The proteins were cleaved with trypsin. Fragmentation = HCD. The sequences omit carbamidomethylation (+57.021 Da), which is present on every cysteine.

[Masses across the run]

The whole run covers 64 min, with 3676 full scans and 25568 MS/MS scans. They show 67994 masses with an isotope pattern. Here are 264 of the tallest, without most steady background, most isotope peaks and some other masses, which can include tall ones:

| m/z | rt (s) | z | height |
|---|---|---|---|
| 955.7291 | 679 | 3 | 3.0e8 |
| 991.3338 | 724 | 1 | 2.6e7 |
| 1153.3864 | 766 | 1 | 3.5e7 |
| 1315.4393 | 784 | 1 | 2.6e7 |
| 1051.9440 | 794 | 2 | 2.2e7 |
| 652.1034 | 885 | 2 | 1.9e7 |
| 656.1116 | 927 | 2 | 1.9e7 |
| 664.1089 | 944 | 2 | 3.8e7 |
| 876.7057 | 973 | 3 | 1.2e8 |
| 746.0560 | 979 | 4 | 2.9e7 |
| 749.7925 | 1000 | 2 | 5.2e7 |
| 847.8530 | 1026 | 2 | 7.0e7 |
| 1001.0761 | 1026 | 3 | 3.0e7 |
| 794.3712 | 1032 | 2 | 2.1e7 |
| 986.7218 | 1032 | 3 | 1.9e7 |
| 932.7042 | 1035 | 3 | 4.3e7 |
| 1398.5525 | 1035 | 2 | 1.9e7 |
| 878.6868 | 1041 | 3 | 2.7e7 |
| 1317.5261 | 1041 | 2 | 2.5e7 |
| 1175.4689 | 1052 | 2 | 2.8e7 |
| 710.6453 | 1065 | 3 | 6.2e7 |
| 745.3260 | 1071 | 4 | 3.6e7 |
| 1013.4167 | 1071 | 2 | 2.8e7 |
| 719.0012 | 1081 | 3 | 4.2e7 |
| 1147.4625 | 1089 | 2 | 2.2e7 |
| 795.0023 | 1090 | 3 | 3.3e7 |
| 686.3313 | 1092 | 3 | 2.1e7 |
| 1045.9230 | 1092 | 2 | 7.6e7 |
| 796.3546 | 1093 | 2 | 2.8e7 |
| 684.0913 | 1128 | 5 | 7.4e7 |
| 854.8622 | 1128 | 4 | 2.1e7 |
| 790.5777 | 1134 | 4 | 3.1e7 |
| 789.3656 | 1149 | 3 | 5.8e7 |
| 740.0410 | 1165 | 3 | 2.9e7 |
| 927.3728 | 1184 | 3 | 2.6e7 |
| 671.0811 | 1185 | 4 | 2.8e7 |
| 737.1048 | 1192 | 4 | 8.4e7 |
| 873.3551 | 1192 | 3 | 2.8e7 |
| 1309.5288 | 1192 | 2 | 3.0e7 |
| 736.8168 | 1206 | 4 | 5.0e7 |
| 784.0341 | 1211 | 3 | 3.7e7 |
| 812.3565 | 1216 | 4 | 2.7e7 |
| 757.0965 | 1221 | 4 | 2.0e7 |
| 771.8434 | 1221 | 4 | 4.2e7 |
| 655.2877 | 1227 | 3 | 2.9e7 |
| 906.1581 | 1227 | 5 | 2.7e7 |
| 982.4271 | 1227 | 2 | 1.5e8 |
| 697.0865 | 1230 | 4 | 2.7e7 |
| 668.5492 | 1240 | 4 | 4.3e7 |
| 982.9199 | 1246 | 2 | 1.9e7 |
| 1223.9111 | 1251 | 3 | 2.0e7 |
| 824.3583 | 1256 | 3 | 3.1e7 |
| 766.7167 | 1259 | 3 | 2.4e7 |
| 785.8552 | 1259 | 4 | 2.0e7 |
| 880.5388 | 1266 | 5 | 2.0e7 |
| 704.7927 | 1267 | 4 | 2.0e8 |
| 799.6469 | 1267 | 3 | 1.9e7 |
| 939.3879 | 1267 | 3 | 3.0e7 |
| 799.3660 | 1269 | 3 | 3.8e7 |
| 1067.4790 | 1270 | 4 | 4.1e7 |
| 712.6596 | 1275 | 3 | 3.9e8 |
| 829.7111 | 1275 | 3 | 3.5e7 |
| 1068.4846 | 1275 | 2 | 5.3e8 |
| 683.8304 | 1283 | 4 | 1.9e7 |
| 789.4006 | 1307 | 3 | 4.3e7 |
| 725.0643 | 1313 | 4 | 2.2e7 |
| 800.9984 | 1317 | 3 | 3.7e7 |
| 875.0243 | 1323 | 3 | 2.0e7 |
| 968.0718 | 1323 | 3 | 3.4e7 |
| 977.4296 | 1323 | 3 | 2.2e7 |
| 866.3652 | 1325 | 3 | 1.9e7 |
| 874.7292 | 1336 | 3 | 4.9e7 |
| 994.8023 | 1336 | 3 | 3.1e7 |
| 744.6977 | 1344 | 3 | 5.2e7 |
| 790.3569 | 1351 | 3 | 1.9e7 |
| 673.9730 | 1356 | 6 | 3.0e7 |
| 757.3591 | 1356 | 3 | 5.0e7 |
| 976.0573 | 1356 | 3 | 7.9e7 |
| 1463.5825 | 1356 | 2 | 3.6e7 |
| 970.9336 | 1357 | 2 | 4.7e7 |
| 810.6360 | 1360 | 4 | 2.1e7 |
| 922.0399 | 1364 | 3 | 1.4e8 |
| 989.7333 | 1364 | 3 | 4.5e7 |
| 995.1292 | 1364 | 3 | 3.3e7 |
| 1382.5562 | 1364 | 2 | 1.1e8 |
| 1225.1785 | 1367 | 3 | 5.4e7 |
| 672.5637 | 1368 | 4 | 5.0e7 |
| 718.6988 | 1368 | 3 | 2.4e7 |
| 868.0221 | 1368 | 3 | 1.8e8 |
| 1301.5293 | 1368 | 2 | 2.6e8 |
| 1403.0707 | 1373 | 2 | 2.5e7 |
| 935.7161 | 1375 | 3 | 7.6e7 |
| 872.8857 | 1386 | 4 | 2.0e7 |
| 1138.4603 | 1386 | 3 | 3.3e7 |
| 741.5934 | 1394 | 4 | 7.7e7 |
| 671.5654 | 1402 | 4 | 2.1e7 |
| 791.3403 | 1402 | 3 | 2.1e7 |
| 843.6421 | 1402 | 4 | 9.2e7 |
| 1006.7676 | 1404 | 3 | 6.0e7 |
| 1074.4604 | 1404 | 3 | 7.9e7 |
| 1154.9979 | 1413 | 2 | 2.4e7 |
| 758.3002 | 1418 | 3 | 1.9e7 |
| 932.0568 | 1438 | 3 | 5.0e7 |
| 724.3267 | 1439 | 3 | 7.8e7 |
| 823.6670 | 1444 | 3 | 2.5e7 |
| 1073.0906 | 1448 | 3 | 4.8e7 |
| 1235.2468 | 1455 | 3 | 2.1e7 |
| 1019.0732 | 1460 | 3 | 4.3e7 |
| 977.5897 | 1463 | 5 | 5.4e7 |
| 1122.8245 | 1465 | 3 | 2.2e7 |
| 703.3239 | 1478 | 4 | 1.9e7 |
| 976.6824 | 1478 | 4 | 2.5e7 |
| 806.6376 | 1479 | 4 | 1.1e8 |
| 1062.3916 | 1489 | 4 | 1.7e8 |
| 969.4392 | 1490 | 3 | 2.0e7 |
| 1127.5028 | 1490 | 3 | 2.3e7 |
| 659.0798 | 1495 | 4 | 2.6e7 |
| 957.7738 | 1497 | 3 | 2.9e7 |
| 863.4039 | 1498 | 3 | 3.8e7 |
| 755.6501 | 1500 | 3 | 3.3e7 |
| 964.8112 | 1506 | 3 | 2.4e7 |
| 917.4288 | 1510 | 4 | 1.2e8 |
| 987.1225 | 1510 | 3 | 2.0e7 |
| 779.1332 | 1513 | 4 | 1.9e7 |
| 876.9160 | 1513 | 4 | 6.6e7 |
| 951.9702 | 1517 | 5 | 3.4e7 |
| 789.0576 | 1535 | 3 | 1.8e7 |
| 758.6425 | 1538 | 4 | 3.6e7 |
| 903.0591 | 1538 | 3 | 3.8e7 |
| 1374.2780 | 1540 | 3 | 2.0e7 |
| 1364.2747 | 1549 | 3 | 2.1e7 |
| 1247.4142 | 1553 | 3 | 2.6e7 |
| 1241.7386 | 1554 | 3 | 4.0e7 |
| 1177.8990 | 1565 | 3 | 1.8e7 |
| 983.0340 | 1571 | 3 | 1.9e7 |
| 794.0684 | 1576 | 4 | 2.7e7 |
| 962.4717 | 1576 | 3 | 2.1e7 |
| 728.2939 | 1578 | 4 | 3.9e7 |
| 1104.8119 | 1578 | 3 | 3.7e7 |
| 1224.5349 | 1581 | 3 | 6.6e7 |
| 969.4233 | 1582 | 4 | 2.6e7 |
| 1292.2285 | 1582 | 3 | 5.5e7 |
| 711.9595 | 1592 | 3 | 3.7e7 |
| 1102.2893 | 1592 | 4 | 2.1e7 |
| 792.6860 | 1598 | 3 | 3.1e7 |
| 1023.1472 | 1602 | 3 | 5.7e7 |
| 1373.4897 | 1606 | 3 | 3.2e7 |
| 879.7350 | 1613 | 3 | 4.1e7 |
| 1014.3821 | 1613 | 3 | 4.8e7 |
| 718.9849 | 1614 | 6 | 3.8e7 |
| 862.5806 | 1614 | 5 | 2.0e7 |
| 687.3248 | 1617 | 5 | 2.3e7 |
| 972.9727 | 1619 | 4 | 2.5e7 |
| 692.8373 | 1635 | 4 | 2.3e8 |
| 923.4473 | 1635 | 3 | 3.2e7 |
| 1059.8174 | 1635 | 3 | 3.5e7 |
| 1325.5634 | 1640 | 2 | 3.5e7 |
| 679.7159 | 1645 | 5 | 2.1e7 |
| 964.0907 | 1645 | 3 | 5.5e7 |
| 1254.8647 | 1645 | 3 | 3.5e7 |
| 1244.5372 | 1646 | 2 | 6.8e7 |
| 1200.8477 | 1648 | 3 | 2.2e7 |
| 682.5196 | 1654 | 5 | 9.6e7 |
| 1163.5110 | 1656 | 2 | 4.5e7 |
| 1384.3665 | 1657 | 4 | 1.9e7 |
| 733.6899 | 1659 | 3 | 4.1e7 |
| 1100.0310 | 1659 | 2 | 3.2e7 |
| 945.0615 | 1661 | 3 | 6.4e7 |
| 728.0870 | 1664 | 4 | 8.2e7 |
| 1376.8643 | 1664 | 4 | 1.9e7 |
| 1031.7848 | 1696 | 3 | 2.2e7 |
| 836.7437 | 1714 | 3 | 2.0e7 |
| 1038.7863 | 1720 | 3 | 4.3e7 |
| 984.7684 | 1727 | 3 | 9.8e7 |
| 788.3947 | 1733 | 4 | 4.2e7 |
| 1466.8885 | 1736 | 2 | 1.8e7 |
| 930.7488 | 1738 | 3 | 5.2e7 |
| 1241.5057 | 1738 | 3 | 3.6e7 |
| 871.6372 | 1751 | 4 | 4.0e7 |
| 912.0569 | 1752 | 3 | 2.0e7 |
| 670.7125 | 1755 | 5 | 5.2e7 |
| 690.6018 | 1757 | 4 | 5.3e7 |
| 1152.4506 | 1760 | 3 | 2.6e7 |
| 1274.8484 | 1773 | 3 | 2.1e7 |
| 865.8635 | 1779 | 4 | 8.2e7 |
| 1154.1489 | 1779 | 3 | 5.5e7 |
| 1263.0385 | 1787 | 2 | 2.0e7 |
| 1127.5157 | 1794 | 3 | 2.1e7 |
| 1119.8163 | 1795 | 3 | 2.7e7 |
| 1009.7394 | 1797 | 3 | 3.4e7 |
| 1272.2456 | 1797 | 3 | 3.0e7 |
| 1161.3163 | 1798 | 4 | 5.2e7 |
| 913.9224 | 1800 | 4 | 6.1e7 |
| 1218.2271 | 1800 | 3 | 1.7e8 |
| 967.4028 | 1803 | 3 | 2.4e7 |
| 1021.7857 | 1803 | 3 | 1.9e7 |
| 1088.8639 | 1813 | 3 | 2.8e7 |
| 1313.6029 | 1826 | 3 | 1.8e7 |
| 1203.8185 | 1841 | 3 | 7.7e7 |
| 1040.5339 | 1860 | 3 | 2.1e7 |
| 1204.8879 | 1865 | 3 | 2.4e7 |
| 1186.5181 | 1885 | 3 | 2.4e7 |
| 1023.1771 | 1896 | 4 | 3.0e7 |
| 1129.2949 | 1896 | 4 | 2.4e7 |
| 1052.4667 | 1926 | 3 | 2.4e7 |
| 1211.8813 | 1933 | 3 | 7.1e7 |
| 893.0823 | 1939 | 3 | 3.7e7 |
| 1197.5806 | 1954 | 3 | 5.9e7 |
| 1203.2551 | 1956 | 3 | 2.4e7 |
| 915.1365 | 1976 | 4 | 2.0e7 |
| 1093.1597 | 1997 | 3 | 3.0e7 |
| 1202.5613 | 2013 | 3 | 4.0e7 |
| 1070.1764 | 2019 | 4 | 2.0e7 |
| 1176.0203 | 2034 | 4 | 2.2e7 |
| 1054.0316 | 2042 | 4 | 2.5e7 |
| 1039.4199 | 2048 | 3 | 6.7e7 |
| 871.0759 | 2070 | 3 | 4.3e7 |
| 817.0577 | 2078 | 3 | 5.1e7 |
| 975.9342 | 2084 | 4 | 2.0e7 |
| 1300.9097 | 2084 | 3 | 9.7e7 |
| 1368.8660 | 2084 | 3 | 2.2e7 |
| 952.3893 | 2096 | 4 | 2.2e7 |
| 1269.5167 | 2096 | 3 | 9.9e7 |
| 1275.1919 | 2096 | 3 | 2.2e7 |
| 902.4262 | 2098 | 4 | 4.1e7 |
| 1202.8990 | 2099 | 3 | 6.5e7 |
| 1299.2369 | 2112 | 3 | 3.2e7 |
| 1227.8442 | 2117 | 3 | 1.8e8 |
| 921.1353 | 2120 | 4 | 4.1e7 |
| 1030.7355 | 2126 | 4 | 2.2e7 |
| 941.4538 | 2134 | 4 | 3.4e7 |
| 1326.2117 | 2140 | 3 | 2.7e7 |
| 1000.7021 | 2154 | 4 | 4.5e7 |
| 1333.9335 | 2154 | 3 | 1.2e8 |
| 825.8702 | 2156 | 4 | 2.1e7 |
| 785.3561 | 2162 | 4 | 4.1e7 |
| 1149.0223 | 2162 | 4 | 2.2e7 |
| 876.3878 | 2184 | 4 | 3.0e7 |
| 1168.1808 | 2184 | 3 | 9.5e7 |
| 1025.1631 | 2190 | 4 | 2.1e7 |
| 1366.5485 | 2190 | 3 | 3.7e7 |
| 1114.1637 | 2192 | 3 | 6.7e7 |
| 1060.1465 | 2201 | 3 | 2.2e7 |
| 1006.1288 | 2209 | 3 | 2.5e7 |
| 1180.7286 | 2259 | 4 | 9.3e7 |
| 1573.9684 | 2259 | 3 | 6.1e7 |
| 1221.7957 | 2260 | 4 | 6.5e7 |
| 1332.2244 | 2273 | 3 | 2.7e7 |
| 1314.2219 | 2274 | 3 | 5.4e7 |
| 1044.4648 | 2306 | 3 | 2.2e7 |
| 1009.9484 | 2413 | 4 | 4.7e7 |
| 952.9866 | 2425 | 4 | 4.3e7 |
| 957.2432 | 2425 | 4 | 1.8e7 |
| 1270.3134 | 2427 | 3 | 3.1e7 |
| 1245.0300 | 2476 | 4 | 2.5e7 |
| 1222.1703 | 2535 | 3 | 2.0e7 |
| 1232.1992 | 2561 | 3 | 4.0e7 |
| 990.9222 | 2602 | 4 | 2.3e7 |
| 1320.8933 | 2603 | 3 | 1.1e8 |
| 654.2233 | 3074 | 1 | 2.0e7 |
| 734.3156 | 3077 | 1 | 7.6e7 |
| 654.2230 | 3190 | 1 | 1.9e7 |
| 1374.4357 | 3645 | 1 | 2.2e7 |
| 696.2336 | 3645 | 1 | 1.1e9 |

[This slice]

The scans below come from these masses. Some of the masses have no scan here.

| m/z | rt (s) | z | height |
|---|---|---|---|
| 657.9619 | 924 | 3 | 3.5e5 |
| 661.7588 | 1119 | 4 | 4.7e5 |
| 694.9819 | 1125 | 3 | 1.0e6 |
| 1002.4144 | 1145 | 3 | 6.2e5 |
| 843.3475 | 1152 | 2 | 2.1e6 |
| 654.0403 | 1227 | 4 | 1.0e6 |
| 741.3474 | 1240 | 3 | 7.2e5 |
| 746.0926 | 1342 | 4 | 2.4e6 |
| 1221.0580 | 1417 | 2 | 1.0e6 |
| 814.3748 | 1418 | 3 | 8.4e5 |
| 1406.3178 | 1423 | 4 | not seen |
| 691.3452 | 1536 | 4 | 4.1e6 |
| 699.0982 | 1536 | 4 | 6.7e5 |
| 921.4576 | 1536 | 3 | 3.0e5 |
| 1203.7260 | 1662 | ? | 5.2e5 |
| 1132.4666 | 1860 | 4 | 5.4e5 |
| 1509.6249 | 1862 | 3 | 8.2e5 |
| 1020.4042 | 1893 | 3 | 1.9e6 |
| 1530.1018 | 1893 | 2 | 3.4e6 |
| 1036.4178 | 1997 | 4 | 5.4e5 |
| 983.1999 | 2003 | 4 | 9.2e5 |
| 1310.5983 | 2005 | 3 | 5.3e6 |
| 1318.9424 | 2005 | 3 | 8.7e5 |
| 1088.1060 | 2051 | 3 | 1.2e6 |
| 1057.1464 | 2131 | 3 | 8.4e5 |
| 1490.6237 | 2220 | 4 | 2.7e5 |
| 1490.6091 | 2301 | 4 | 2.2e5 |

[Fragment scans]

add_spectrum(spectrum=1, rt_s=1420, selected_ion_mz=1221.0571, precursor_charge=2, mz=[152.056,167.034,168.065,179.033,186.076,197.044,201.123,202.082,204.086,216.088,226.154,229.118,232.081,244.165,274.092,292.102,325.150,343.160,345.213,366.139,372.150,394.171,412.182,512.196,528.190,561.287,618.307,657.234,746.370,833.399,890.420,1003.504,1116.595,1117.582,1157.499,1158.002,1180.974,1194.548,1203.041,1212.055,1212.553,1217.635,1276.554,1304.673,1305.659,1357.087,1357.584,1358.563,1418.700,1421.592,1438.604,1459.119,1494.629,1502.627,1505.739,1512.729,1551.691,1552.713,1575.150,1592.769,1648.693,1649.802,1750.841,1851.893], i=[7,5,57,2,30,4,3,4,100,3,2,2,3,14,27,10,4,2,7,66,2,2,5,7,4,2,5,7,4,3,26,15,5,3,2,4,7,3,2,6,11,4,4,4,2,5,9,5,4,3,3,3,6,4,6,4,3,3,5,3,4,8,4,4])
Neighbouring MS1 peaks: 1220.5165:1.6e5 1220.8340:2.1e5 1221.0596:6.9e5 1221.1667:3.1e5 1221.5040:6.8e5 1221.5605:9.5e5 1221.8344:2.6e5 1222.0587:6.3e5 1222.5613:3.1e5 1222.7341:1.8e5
Fragment annotation: y2 at 244.17 | y3 at 345.21 | y5 at 561.29 | y6 at 618.31 | y7 at 746.37 | y8 at 833.40 | y9 at 890.42 | y10 at 1003.50 | y11 at 1116.60 | y12 at 1217.64 | y13 at 1304.67 | y14 at 1418.70 | y15 at 1505.74 | y16 at 1592.77 | y17 at 1649.80 | y18 at 1750.84 | y19 at 1851.89 | b2 at 229.12 | b3 at 343.16 | b14 at 1438.60 | b15 at 1551.69 | y2-H2O at 226.15 | b3-H2O at 325.15 | b4-H2O at 412.18 | b14-NH3 at 1421.59 | a2 at 201.12 | precursor-H2O^2+ at 1212.06 | precursor-NH3^2+ at 1212.55
Call: EVNSCTTGSSNSTIIGSQGSETPK (prob. 99%)

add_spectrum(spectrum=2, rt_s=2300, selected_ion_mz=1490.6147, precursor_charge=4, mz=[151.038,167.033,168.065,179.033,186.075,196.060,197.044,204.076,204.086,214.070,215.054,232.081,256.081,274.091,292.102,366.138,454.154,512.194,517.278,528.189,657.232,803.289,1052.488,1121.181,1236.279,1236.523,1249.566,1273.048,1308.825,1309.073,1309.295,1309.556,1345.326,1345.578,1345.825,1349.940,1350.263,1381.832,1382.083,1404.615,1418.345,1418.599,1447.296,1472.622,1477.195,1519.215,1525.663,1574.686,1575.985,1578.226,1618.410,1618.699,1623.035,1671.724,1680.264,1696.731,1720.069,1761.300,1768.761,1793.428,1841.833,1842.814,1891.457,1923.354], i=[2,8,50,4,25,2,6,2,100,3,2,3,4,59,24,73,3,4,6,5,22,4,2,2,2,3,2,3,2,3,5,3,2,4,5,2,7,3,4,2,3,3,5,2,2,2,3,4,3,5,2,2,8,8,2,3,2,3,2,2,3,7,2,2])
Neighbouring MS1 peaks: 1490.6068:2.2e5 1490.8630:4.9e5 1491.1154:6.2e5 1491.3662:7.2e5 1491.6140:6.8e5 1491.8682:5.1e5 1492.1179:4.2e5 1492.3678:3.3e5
Fragment annotation: -
Call: no peptide assigned

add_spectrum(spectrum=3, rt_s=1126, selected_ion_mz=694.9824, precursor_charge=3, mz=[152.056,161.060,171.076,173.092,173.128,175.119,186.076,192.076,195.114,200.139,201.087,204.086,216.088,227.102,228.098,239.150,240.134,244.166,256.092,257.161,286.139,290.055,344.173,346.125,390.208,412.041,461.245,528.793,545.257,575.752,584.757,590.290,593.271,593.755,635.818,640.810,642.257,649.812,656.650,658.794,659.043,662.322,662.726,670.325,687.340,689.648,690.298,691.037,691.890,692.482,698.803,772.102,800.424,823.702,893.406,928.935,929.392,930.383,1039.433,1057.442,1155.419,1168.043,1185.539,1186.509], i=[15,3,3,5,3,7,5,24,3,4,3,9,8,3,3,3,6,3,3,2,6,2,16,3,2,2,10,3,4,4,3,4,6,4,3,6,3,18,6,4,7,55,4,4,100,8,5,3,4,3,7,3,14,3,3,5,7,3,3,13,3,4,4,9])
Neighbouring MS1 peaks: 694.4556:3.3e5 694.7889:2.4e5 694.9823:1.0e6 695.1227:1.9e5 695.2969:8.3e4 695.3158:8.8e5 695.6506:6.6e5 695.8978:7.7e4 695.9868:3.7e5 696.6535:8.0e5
Fragment annotation: y1 at 175.12 | y3 at 390.21 | y4 at 461.25 | y5 at 590.29 | y6 at 687.34 | y6^2+ at 344.17 | y7 at 800.42 | y9^2+ at 528.79 | b2 at 200.14 | b5 at 545.26 | b10 at 1155.42 | b11^2+ at 642.26 | b12^2+ at 698.80 | y16-H3PO4^2+ at 893.41 | y17-H3PO4^2+ at 928.94 | b9-H3PO4 at 929.39 | b10-H3PO4 at 1057.44 | b11-H3PO4 at 1185.54 | b11-H3PO4^2+ at 593.27 | b12-H3PO4^2+ at 649.81 | precursor-H3PO4^3+ at 662.32 | internal AT at 173.09 | internal EA at 201.09 | internal PE at 227.10 | internal QK at 257.16 | internal TED at 346.13
Call: KATEDEGS[+79.9663]EQKIPEATNR (prob. 90%)

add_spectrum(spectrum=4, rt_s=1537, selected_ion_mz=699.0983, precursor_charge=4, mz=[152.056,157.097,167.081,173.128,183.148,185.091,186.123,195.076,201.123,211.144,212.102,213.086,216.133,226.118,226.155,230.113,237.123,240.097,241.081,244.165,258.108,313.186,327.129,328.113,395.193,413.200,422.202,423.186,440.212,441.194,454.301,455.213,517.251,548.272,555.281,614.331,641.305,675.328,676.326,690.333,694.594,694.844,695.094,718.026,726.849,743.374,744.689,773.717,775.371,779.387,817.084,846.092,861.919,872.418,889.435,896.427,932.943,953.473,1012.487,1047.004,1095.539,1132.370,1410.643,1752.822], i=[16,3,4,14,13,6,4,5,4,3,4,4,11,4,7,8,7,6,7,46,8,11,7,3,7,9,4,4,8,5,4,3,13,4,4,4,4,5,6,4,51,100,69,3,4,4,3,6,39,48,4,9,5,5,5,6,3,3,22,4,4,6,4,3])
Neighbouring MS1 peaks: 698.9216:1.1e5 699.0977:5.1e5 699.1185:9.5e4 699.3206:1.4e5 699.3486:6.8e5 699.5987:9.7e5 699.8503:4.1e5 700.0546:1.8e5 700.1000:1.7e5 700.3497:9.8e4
Fragment annotation: y2 at 244.17 | y4 at 454.30 | y5 at 614.33 | y6 at 743.37 | y7 at 872.42 | y18^2+ at 1012.49 | y18^3+ at 675.33 | y19^3+ at 718.03 | y21^3+ at 779.39 | y22^3+ at 817.08 | y23^3+ at 846.09 | b2 at 258.11 | b5 at 555.28 | y2-H2O at 226.16 | b2-H2O at 240.10 | b2-NH3 at 241.08 | b3-H2O at 327.13 | b3-NH3 at 328.11 | b4-H2O at 440.21 | b4-NH3 at 441.19 | b17-NH3^2+ at 896.43 | a2 at 230.11 | precursor-H2O^4+ at 694.59 | precursor-NH3^4+ at 694.84 | internal PS-CO at 157.10 | internal PS-H2O at 167.08 | internal SI-CO at 173.13 | internal IP-CO at 183.15 | internal PS at 185.09 | internal SI at 201.12 | internal IP at 211.14 | internal SK at 216.13 | internal PSK at 313.19 | precursor-NH3^4+ M+1 at 695.09
Call: QESIPSKPSQDRPPSSSLEECPIPK (prob. 90%)

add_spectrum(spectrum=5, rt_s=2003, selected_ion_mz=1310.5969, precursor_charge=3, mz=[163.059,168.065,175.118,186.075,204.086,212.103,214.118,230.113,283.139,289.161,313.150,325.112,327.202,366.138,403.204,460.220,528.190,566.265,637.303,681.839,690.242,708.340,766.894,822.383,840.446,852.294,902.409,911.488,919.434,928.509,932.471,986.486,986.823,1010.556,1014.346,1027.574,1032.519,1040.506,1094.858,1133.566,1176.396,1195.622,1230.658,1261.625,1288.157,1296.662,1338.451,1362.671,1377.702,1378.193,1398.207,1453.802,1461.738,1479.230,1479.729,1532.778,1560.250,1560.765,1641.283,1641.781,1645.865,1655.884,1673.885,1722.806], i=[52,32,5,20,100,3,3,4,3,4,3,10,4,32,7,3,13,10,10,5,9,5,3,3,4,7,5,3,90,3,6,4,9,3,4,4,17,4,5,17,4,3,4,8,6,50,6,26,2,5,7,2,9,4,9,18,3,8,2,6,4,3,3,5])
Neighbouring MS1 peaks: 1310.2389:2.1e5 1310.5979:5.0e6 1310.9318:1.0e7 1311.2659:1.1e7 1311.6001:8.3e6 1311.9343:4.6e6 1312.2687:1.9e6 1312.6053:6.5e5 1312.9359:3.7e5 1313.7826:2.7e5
Fragment annotation: y1 at 175.12 | y2 at 289.16 | y3 at 403.20 | y4 at 566.27 | y5 at 637.30 | y6 at 708.34 | y7 at 822.38 | y8 at 919.43 | y8^2+ at 460.22 | y9 at 1032.52 | y10 at 1133.57 | y11 at 1261.63 | y12 at 1362.67 | y12^2+ at 681.84 | y13 at 1461.74 | y14 at 1532.78 | y14^2+ at 766.89 | y15 at 1645.87 | b2 at 214.12 | b3 at 327.20 | b9 at 928.51 | b10 at 1027.57 | y8-NH3 at 902.41 | b8-NH3 at 840.45 | b9-NH3 at 911.49 | b10-NH3 at 1010.56 | ox HexNAc-2H2O at 168.07 | ox HexNAc-H2O at 186.08 | ox HexNAc at 204.09 | ox HexHexNAc at 366.14 | ox Hex2HexNAc at 528.19 | Y2^3+ at 932.47 | Y3^3+ at 986.49 | Y4^3+ at 1040.51 | Y1^2+ at 1296.66 | Y2^2+ at 1398.21 | Y3^2+ at 1479.23 | Y4^2+ at 1560.25 | Y5^2+ at 1641.28 | internal PN at 212.10 | internal TQ at 230.11 | internal PNA at 283.14 | Y3^3+ M+1 at 986.82 | Y3^2+ M+1 at 1479.73 | Y5^2+ M+1 at 1641.78
Call: VN[+1540.5285]LTTNTIAVTQTLPNAAYNNR (prob. 90%)

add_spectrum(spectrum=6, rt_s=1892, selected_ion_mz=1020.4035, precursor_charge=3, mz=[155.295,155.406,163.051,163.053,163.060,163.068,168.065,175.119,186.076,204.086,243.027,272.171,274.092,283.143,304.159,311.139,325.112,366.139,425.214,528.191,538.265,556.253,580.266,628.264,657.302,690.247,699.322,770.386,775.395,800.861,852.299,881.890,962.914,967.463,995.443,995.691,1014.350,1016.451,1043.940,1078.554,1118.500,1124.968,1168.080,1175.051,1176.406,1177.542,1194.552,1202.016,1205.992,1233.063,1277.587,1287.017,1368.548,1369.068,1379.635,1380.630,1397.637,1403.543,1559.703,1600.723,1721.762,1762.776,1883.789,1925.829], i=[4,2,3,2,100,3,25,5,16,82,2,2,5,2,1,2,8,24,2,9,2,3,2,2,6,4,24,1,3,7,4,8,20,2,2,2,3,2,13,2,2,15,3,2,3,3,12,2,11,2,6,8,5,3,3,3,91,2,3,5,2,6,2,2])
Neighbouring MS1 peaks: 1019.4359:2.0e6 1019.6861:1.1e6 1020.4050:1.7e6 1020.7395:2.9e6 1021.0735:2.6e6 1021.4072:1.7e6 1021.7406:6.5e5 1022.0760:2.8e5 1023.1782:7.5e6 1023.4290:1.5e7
Fragment annotation: y1 at 175.12 | y3 at 425.21 | y4 at 556.25 | y5 at 657.30 | y6 at 770.39 | b2 at 311.14 | b4 at 538.27 | a2 at 283.14 | ox HexNAc-2H2O at 168.07 | ox HexNAc-H2O at 186.08 | ox HexNAc at 204.09 | ox HexHexNAc at 366.14 | ox Hex2HexNAc at 528.19 | Y1^2+ at 699.32 | Y2^2+ at 800.86 | Y3^2+ at 881.89 | Y4^2+ at 962.91 | Y5^2+ at 1043.94 | Y0 at 1194.55 | Y1 at 1397.64 | Y2 at 1600.72 | Y3 at 1762.78
Call: YFN[+1864.6342]LTMSYR (prob. 90%)

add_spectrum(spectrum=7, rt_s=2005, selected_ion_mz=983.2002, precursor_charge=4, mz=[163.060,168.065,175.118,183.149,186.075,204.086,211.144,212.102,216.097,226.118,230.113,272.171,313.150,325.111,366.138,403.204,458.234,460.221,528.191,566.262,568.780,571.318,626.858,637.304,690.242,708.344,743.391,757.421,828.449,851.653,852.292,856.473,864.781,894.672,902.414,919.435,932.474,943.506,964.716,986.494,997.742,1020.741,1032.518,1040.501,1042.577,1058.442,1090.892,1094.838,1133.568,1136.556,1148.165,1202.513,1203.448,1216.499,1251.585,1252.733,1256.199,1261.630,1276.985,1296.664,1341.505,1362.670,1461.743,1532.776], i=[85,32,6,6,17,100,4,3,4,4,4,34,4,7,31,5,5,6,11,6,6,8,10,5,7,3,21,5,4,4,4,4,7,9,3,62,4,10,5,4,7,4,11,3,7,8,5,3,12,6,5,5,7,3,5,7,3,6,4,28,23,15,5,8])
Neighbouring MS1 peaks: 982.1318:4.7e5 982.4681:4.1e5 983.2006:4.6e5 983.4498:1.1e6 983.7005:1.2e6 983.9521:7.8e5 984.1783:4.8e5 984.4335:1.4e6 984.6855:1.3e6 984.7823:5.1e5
Fragment annotation: y1 at 175.12 | y3 at 403.20 | y4 at 566.26 | y5 at 637.30 | y6 at 708.34 | y8 at 919.44 | y8^2+ at 460.22 | y9 at 1032.52 | y10 at 1133.57 | y11 at 1261.63 | y12 at 1362.67 | y13 at 1461.74 | y14 at 1532.78 | y8-NH3 at 902.41 | ox HexNAc-2H2O at 168.07 | ox HexNAc-H2O at 186.08 | ox HexNAc at 204.09 | ox HexHexNAc at 366.14 | ox Hex2HexNAc at 528.19 | Y1^3+ at 864.78 | Y2^3+ at 932.47 | Y3^3+ at 986.49 | Y4^3+ at 1040.50 | Y1^2+ at 1296.66 | internal LP-CO at 183.15 | internal LP at 211.14 | internal PN at 212.10 | internal TN at 216.10 | internal TQ at 230.11
Call: VN[+1540.5285]LTTNTIAVTQTLPNAAYNNR (prob. 90%)

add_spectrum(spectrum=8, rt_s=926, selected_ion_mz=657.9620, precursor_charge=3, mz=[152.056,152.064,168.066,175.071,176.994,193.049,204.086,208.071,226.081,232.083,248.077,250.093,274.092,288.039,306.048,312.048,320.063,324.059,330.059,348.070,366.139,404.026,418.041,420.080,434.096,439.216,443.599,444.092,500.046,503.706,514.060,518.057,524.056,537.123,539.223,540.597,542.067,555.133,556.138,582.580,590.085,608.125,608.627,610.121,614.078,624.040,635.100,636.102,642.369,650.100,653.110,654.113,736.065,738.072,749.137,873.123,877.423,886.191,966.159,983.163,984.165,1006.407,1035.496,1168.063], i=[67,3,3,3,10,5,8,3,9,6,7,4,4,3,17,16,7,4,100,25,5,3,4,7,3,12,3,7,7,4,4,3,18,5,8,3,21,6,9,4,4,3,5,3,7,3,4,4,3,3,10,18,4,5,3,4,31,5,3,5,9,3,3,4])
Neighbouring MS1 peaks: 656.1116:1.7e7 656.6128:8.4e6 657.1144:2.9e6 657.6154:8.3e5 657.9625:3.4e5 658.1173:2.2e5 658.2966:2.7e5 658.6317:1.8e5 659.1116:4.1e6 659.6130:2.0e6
Fragment annotation: y9 at 877.42 | y9^2+ at 439.22 | y11 at 1035.50 | b2 at 175.07 | b11-H2O at 1006.41
Call: SSQGSSSSTQSAPSETASASK (prob. 60%)

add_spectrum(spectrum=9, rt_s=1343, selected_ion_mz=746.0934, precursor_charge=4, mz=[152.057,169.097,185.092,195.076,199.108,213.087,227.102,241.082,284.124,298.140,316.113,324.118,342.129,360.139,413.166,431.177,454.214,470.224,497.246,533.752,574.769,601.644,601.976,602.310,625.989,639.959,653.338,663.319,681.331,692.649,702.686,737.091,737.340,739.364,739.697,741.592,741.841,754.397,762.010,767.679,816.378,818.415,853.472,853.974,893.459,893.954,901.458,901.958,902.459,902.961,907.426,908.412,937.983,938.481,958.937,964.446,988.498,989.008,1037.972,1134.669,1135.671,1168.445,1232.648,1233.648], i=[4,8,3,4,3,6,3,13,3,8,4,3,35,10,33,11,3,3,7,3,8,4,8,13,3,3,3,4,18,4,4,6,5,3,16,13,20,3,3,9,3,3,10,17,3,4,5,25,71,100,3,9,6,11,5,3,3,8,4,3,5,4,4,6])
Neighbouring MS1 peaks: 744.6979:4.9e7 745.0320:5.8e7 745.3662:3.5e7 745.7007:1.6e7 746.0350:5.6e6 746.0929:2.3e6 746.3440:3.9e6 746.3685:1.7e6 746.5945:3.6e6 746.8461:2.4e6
Fragment annotation: y14^2+ at 908.41 | y15^2+ at 958.94 | y17^2+ at 1037.97 | y19^3+ at 767.68 | b5 at 497.25 | b7 at 681.33 | b9 at 907.43 | b9^2+ at 454.21 | b10 at 964.45 | b7-H2O at 663.32 | b12-H2O^2+ at 574.77 | a7 at 653.34 | precursor-H2O^4+ at 741.59 | precursor-NH3^4+ at 741.84
Call: RPGGEPSPEGTTGQSYN[+0.9840]QYSQRYHQR (prob. 30%); alternatively RPGGEPSPEGTTGQSYNQYSQ[+0.9840]RYHQR (prob. 5%); alternatively RPGGEPSPEGTTGQSYNQYSQRYHQ[+0.9840]R (prob. 5%); alternatively RPGGEPSPEGTTGQ[+0.9840]SYNQYSQRYHQR (prob. 5%)
The site of the modification is ambiguous.

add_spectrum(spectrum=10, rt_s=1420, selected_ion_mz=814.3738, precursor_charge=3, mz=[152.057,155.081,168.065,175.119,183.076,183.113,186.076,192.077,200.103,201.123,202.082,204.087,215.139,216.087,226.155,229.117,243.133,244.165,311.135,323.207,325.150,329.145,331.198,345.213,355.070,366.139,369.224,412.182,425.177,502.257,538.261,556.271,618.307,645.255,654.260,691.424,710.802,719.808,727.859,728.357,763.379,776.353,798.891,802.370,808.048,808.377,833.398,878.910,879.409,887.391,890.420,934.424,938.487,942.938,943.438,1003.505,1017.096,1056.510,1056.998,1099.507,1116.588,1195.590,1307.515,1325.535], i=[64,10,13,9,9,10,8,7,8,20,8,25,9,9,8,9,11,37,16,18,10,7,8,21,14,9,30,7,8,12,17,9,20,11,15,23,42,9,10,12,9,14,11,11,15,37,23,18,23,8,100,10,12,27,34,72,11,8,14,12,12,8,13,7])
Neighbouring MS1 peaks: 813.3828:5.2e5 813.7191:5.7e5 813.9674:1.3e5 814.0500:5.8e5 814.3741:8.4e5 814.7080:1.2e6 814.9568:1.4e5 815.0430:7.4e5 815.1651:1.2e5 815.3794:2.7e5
The same neutral mass as scan 1, at another charge and at about the same time. The peaks in common include scan 1's b2, y2, y3, y6, y8, y9, y10 and y11.
Fragment annotation: y2 at 244.17 | y3 at 345.21 | y6 at 618.31 | y8 at 833.40 | y9 at 890.42 | y10 at 1003.51 | y10^2+ at 502.26 | y11 at 1116.59 | b2 at 229.12 | b13 at 1325.54 | y2-H2O at 226.16 | y7-H2O at 728.36 | b3-H2O at 325.15 | b4-H2O at 412.18 | b13-H2O at 1307.52 | a2 at 201.12 | precursor-H2O^3+ at 808.38
Call: EVNSCTTGSSNSTIIGSQGSETPK (prob. 90%)

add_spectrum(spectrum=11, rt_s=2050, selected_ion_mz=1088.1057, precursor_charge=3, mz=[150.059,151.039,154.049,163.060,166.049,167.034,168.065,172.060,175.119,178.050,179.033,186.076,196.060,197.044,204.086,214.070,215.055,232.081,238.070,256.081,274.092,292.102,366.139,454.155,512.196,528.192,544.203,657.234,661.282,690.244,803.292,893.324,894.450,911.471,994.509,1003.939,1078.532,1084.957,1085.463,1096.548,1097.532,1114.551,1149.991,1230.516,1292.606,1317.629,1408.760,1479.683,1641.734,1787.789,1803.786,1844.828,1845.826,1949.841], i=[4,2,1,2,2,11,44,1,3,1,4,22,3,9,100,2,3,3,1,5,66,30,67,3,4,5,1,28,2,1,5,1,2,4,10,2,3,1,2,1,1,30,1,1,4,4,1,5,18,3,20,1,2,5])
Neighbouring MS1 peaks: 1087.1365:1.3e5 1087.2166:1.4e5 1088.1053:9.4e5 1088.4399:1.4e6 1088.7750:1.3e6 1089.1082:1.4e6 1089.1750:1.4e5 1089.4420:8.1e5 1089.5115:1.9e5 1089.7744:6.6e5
Fragment annotation: -
Call: no reliable match

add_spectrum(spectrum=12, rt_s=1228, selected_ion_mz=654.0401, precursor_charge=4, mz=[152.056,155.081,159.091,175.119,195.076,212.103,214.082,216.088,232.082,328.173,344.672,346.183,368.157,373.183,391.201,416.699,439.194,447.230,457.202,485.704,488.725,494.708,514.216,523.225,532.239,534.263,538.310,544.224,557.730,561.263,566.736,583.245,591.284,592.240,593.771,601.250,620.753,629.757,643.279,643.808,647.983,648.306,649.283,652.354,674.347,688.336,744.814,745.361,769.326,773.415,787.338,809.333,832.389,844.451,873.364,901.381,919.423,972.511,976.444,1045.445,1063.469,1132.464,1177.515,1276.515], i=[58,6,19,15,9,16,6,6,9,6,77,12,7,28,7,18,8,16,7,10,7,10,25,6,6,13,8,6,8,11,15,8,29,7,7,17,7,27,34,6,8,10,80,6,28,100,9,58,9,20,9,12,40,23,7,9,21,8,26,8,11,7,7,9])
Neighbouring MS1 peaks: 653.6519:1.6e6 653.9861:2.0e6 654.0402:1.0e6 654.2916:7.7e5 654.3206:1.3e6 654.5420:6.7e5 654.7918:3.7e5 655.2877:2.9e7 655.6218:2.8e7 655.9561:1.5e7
Fragment annotation: y1 at 175.12 | y13^2+ at 744.81 | y14^2+ at 809.33 | y15^2+ at 873.36 | b3 at 328.17 | b5 at 538.31 | b6 at 652.35 | b7^2+ at 391.20
Call: RNGPLNESQEDEEDSEHGTSLNR (prob. 90%)

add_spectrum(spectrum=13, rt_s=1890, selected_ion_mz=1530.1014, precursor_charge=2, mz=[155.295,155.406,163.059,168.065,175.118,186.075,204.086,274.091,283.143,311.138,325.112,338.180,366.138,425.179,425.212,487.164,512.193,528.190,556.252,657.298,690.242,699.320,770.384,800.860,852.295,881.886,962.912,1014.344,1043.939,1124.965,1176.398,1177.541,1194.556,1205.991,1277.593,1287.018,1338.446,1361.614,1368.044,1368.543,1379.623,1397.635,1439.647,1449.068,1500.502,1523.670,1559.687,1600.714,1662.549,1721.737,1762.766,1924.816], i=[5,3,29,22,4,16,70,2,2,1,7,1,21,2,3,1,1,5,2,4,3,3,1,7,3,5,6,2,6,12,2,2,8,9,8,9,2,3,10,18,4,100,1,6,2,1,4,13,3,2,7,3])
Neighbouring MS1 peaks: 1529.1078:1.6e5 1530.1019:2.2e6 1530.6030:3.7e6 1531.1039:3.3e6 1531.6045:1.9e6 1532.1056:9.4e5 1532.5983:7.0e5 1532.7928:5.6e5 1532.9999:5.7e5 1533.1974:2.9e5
Fragment annotation: y1 at 175.12 | y2 at 338.18 | y3 at 425.21 | y4 at 556.25 | y5 at 657.30 | y6 at 770.38 | b2 at 311.14 | b3 at 425.18 | a2 at 283.14 | ox HexNAc-2H2O at 168.07 | ox HexNAc-H2O at 186.08 | ox HexNAc at 204.09 | ox HexHexNAc at 366.14 | ox Hex2HexNAc at 528.19 | Y1^2+ at 699.32 | Y2^2+ at 800.86 | Y3^2+ at 881.89 | Y4^2+ at 962.91 | Y5^2+ at 1043.94 | Y0 at 1194.56 | Y1 at 1397.64 | Y2 at 1600.71 | Y3 at 1762.77 | Y4 at 1924.82
Call: YFNLTMSYR, glycosylated (about 1865 Da of glycan, composition uncertain) (prob. 90%)

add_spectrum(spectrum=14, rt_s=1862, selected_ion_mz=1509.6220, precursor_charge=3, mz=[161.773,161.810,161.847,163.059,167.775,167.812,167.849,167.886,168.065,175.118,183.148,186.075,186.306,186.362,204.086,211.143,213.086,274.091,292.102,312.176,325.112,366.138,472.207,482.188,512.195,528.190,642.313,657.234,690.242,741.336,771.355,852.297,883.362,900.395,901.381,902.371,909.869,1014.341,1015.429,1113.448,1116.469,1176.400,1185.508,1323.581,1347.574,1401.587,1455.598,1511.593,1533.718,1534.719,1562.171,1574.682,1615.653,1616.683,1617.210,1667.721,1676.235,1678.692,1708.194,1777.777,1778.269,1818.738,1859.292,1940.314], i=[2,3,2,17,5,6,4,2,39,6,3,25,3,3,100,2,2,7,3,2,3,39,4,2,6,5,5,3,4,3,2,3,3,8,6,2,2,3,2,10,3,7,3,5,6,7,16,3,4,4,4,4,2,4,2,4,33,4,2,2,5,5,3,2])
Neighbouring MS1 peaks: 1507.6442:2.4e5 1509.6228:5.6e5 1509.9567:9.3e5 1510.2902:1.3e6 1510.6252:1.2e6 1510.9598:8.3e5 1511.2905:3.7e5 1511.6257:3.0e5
Fragment annotation: y1 at 175.12 | y2 at 312.18 | y3 at 472.21 | y5 at 642.31 | y6 at 771.36 | y7 at 900.40 | y8 at 1015.43 | y9 at 1116.47 | y14 at 1615.65 | b7 at 741.34 | b10 at 1113.45 | b12 at 1323.58 | b14 at 1533.72 | b8-H2O at 883.36 | ox HexNAc-2H2O at 168.07 | ox HexNAc-H2O at 186.08 | ox HexNAc at 204.09 | ox HexHexNAc at 366.14 | ox Hex2HexNAc at 528.19 | Y2^3+ at 1185.51 | Y5^3+ at 1347.57 | Y0^2+ at 1574.68 | Y1^2+ at 1676.24 | Y2^2+ at 1777.78 | internal PL-CO at 183.15 | internal PL at 211.14 | internal PD at 213.09 | b14 M+1 at 1534.72 | Y2^2+ M+1 at 1778.27
Call: LDGPTEQCPDPLPLPAGNCTDEEGICHR, glycosylated (about 1378 Da of glycan, composition uncertain) (prob. 90%)

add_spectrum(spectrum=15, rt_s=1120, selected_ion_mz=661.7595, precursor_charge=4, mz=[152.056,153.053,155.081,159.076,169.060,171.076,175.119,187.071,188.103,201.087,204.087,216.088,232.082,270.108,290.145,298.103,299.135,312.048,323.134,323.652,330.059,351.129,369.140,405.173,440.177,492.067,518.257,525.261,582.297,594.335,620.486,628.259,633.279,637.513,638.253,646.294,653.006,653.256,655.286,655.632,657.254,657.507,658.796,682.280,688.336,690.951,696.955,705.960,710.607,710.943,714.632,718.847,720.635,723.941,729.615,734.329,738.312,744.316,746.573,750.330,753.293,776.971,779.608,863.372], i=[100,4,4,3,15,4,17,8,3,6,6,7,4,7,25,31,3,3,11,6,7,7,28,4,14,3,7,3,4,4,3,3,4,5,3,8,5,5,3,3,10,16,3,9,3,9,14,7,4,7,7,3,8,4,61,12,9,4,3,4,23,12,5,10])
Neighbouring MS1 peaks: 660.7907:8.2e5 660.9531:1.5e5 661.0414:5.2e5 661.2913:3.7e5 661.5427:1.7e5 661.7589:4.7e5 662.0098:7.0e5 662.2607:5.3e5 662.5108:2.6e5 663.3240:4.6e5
Fragment annotation: y1 at 175.12 | y2 at 290.15 | y3 at 405.17 | y4 at 518.26 | y5 at 633.28 | y6 at 734.33 | y7 at 863.37 | y16^3+ at 653.26 | y18^3+ at 710.61 | y19^3+ at 729.62 | y20^3+ at 753.29 | y21^3+ at 776.97 | b2 at 187.07 | b2-H2O at 169.06 | b3-H2O at 298.10 | b4-H2O at 369.14 | b5-H2O at 440.18 | a2 at 159.08 | precursor-H2O^4+ at 657.25 | precursor-NH3^4+ at 657.51 | internal EA at 201.09 | y18^3+ M+1 at 710.94
Call: EGEAAGGDHETES[+79.9663]TSDKETDIDDR (prob. 35%); alternatively EGEAAGGDHETESTS[+79.9663]DKETDIDDR (prob. 30%); alternatively EGEAAGGDHET[+79.9663]ESTSDKETDIDDR (prob. 15%); alternatively EGEAAGGDHETEST[+79.9663]SDKETDIDDR (prob. 10%)
The site of the modification is ambiguous.

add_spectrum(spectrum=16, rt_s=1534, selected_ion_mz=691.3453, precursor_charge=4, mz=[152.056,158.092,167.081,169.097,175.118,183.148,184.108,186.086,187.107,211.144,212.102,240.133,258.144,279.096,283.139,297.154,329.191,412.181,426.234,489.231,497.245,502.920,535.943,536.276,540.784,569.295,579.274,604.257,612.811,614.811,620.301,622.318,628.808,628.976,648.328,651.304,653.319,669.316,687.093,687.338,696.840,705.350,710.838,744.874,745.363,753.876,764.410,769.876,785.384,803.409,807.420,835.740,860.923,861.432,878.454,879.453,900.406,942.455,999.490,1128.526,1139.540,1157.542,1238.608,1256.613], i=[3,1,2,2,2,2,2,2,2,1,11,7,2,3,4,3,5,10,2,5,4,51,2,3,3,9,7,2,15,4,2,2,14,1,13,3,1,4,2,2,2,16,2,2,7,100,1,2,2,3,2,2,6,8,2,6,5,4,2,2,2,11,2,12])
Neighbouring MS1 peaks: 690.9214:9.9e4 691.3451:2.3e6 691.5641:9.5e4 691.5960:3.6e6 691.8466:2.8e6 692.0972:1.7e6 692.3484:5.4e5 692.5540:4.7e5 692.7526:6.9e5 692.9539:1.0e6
Fragment annotation: y1 at 175.12 | y3 at 329.19 | y11^2+ at 540.78 | y12^2+ at 569.30 | y13^2+ at 612.81 | y14^2+ at 648.33 | y15^2+ at 705.35 | y16^2+ at 753.88 | y16^3+ at 502.92 | y17^2+ at 803.41 | y17^3+ at 535.94 | y18^2+ at 860.92 | y19^2+ at 942.46 | y25^3+ at 835.74 | b2 at 258.14 | b4 at 426.23 | b6 at 669.32 | b8 at 879.45 | b10 at 1157.54 | b10^2+ at 579.27 | b11 at 1256.61 | b11^2+ at 628.81 | b14^2+ at 769.88 | b23^2+ at 1139.54 | y1-NH3 at 158.09 | y8-NH3 at 807.42 | y15-NH3^2+ at 696.84 | y16-H2O^2+ at 744.87 | y16-NH3^2+ at 745.36 | b2-H2O at 240.13 | b3-H2O^2+ at 169.10 | b5-H2O at 536.28 | b6-H2O at 651.30 | b11-H2O at 1238.61 | b11-NH3^2+ at 620.30 | internal PL-CO at 183.15 | internal PN-CO at 184.11 | internal NA at 186.09 | internal PL at 211.14 | internal PN at 212.10 | internal YD at 279.10 | internal PNA at 283.14 | internal PAQ at 297.15 | internal PAQD at 412.18 | internal DPLY at 489.23 | internal PAQDPL at 622.32 | y18^2+ M+1 at 861.43
Call: EKPAQDPLYDVPNASGGQAGGPQRPGR (prob. 99%)

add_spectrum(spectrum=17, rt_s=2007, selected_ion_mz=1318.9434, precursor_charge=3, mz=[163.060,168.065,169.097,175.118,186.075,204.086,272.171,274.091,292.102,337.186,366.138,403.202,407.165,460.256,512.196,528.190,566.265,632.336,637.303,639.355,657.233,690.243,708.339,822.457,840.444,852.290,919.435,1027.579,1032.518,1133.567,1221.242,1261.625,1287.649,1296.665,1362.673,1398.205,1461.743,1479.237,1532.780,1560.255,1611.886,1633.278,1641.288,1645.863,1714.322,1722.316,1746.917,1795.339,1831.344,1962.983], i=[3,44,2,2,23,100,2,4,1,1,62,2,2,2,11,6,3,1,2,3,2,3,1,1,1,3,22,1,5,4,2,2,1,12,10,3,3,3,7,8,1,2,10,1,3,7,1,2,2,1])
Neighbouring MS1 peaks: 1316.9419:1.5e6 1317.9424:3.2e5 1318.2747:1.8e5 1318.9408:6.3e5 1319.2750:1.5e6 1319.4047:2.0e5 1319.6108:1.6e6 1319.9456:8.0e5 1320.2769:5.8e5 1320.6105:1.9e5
Fragment annotation: y1 at 175.12 | y3 at 403.20 | y4 at 566.27 | y5 at 637.30 | y6 at 708.34 | y8 at 919.44 | y9 at 1032.52 | y10 at 1133.57 | y11 at 1261.63 | y12 at 1362.67 | y13 at 1461.74 | y14 at 1532.78 | y15 at 1645.86 | y16 at 1746.92 | b10 at 1027.58 | b8-NH3 at 840.44 | ox HexNAc-2H2O at 168.07 | ox HexNAc-H2O at 186.08 | ox HexNAc at 204.09 | ox HexHexNAc at 366.14 | ox HexHexNAcFuc at 512.20 | ox Hex2HexNAc at 528.19 | Y1^2+ at 1296.67 | Y2^2+ at 1398.21 | Y3^2+ at 1479.24 | Y4^2+ at 1560.26 | Y5^2+ at 1641.29
Call: VNLTTNTIAVTQTLPNAAYNNR carrying about 1566 Da of N-glycan of unsettled composition (prob. 90%)

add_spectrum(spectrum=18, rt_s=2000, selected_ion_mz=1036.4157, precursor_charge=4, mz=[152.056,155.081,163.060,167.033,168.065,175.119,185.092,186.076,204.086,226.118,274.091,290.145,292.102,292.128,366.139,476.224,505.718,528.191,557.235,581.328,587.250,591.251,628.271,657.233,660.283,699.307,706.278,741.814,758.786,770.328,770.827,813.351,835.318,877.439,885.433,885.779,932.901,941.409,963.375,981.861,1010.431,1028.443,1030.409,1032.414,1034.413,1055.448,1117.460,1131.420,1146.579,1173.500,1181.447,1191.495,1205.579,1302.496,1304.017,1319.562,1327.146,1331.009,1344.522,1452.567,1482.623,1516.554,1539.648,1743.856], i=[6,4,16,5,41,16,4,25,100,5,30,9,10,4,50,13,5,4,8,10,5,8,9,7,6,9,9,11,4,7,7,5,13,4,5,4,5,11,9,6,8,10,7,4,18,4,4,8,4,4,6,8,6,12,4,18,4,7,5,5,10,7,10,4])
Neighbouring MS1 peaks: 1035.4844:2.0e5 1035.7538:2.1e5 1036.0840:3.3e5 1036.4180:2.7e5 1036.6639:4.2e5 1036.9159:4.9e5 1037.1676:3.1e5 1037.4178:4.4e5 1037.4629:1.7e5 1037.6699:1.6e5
Fragment annotation: y1 at 175.12 | y2 at 290.15 | y3 at 476.22 | y4 at 591.25 | y5 at 706.28 | y6 at 835.32 | y7 at 963.38 | y8 at 1034.41 | y9 at 1181.45 | y10 at 1344.52 | y12 at 1516.55 | y12^2+ at 758.79 | y18^2+ at 981.86 | y22^2+ at 1131.42 | y26^2+ at 1302.50 | y27^2+ at 1331.01 | b4 at 557.24 | b5 at 628.27 | b6 at 699.31 | b7 at 813.35 | b8 at 941.41 | b9 at 1028.44 | b10 at 1191.50 | b11 at 1319.56 | b11^2+ at 660.28 | b12 at 1482.62 | b12^2+ at 741.81 | b13 at 1539.65 | b13^2+ at 770.33 | b20^2+ at 1055.45 | y12-CH4SO at 1452.57 | b9-H2O at 1010.43 | b9-H2O^2+ at 505.72 | b10-H2O at 1173.50 | b10-H2O^2+ at 587.25 | internal GP at 155.08 | internal PS at 185.09 | internal YQ at 292.13 | b13^2+ M+1 at 770.83
Call: [+42.0106]-VDYHAANQSYQYGPSSAGNGAGGGGSMGDYM[+15.9949]AQEDDWDR (prob. 99%)

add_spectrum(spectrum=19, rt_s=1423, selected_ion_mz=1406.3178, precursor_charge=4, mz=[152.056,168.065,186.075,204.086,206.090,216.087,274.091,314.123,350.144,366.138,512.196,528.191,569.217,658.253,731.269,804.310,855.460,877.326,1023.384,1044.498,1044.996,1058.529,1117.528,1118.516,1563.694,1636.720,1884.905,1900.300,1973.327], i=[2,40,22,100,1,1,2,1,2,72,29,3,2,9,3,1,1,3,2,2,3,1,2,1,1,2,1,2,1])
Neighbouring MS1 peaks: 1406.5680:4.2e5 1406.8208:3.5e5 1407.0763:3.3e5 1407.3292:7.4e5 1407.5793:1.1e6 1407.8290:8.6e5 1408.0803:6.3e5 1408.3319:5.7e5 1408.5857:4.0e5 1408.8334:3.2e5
Fragment annotation: -
Call: unidentified

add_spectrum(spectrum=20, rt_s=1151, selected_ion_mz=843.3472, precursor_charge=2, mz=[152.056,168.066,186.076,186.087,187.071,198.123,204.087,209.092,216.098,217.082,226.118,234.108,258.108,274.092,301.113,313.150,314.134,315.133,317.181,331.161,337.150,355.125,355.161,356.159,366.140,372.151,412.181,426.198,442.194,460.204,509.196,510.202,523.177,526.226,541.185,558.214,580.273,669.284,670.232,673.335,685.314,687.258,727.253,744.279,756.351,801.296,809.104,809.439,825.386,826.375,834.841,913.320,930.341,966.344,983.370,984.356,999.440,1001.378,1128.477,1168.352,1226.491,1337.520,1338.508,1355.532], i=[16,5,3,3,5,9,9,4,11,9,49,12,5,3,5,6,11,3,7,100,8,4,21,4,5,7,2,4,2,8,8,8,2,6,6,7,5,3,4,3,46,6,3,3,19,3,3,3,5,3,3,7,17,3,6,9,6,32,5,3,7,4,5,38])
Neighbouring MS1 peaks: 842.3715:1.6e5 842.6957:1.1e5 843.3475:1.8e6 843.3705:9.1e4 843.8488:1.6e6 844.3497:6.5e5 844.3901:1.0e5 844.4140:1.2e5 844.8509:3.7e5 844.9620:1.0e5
Fragment annotation: y2 at 234.11 | y3 at 331.16 | y4 at 460.20 | y6 at 685.31 | y7 at 756.35 | y10 at 999.44 | y11 at 1128.48 | b2 at 187.07 | b3 at 301.11 | b4 at 372.15 | b6 at 558.21 | b7 at 687.26 | b8 at 744.28 | b9 at 801.30 | b10 at 930.34 | b11 at 1001.38 | b13 at 1226.49 | b14 at 1355.53 | y2-H2O at 216.10 | y2-NH3 at 217.08 | y3-H2O at 313.15 | y3-NH3 at 314.13 | y4-H2O at 442.19 | b4-NH3 at 355.13 | b6-NH3 at 541.19 | b7-NH3 at 670.23 | b8-NH3 at 727.25 | b10-NH3 at 913.32 | b11-H2O at 983.37 | b11-NH3 at 984.36 | b14-H2O at 1337.52 | b14-NH3 at 1338.51 | precursor-NH3^2+ at 834.84 | internal NA at 186.09 | internal PQ-CO at 198.12 | internal PQ at 226.12 | internal QE at 258.11 | internal PQE-H2O at 337.15 | internal PQE at 355.16 | internal EAPQ at 426.20 | internal PQEPQ at 580.27
Call: ADNAGEEGGEAPQEPQS (prob. 99%)

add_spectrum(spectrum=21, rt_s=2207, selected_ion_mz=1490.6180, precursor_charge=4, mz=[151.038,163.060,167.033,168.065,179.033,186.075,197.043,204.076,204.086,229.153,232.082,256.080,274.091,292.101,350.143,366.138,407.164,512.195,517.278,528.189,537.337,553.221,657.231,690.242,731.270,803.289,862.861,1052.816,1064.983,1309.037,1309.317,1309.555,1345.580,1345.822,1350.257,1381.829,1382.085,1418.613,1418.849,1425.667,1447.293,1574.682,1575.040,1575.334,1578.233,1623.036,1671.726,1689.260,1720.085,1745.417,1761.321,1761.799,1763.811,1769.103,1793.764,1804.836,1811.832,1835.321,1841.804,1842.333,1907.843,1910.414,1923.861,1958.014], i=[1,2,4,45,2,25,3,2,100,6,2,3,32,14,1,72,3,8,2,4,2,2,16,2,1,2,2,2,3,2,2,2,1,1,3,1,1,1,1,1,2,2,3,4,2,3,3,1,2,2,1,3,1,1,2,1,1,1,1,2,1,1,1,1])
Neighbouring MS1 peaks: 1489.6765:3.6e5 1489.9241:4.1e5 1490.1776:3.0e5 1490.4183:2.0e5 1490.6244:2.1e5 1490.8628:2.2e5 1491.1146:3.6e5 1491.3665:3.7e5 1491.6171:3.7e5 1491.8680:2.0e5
Fragment annotation: -
Call: not identified

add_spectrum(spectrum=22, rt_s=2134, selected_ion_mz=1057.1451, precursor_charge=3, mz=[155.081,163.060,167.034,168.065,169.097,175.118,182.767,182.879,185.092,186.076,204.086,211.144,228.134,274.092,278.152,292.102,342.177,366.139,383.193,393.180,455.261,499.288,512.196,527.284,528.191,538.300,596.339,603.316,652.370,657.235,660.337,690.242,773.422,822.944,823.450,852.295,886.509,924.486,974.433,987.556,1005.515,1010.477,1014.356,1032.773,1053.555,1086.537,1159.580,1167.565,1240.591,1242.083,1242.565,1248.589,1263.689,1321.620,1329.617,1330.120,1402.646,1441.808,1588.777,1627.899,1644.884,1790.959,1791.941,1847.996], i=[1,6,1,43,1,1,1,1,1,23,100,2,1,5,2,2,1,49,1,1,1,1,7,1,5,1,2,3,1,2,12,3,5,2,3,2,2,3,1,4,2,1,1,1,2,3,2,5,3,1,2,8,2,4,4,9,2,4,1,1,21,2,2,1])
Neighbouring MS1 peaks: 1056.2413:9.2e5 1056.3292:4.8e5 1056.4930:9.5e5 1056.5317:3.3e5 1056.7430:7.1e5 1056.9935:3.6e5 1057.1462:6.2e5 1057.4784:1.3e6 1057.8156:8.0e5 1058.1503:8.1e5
Fragment annotation: y2 at 278.15 | y3 at 393.18 | y5 at 603.32 | y6 at 660.34 | y7 at 773.42 | y8 at 886.51 | y9 at 987.56 | b2 at 228.13 | b3 at 342.18 | b4 at 455.26 | b5-H2O at 538.30 | b6-NH3 at 652.37 | ox HexNAc-2H2O at 168.07 | ox HexNAc-H2O at 186.08 | ox HexNAc at 204.09 | ox HexHexNAc at 366.14 | ox HexHexNAcFuc at 512.20 | ox Hex2HexNAc at 528.19 | Y1^2+ at 822.94 | Y2^2+ at 924.49 | Y3^2+ at 1005.52 | Y4^2+ at 1086.54 | Y5^2+ at 1167.57 | Y0 at 1441.81 | Y1 at 1644.88 | internal GP at 155.08 | internal PL at 211.14 | internal GPLD at 383.19 | Y1^2+ M+1 at 823.45
Call: LNNITIIGPLDMK with an N-glycan of about 1728 Da, composition not settled (prob. 90%)

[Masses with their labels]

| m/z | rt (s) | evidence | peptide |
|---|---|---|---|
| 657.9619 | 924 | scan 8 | SSQGSSSSTQSAPSETASASK (uncertain) |
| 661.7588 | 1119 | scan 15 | EGEAAGGDHETES[+79.9663]TSDKETDIDDR (site uncertain) |
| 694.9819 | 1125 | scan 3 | KATEDEGS[+79.9663]EQKIPEATNR |
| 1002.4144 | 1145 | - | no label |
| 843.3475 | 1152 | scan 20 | ADNAGEEGGEAPQEPQS |
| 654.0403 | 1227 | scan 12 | RNGPLNESQEDEEDSEHGTSLNR |
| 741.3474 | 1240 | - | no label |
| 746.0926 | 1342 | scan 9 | RPGGEPSPEGTTGQSYN[+0.9840]QYSQRYHQR (only a guess) |
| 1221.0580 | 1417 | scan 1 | EVNSCTTGSSNSTIIGSQGSETPK |
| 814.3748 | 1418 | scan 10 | EVNSCTTGSSNSTIIGSQGSETPK |
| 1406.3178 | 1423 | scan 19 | no label |
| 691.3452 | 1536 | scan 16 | EKPAQDPLYDVPNASGGQAGGPQRPGR |
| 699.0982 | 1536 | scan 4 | QESIPSKPSQDRPPSSSLEECPIPK |
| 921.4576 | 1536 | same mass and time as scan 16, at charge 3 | EKPAQDPLYDVPNASGGQAGGPQRPGR |
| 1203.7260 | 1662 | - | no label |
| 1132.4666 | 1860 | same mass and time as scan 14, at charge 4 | LDGPTEQCPDPLPLPAGNCTDEEGICHR, glycosylated (about 1378 Da of glycan, composition uncertain) |
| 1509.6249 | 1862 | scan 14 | LDGPTEQCPDPLPLPAGNCTDEEGICHR carrying about 1378 Da of N-glycan of unsettled composition |
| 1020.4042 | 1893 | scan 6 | YFN[+1864.6342]LTMSYR |
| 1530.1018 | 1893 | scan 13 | YFNLTMSYR plus an N-glycan near 1865 Da; its composition is open |
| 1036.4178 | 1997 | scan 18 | [+42.0106]-VDYHAANQSYQYGPSSAGNGAGGGGSMGDYM[+15.9949]AQEDDWDR |
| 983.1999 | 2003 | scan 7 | VN[+1540.5285]LTTNTIAVTQTLPNAAYNNR |
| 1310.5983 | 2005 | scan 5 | VN[+1540.5285]LTTNTIAVTQTLPNAAYNNR |
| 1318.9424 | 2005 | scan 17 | VNLTTNTIAVTQTLPNAAYNNR with an N-glycan of about 1566 Da, composition not settled |
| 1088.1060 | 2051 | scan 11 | no label |
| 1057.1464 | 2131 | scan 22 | LNNITIIGPLDMK, glycosylated (about 1728 Da of glycan, composition uncertain) |
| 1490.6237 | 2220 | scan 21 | no label |
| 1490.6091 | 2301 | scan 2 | no label |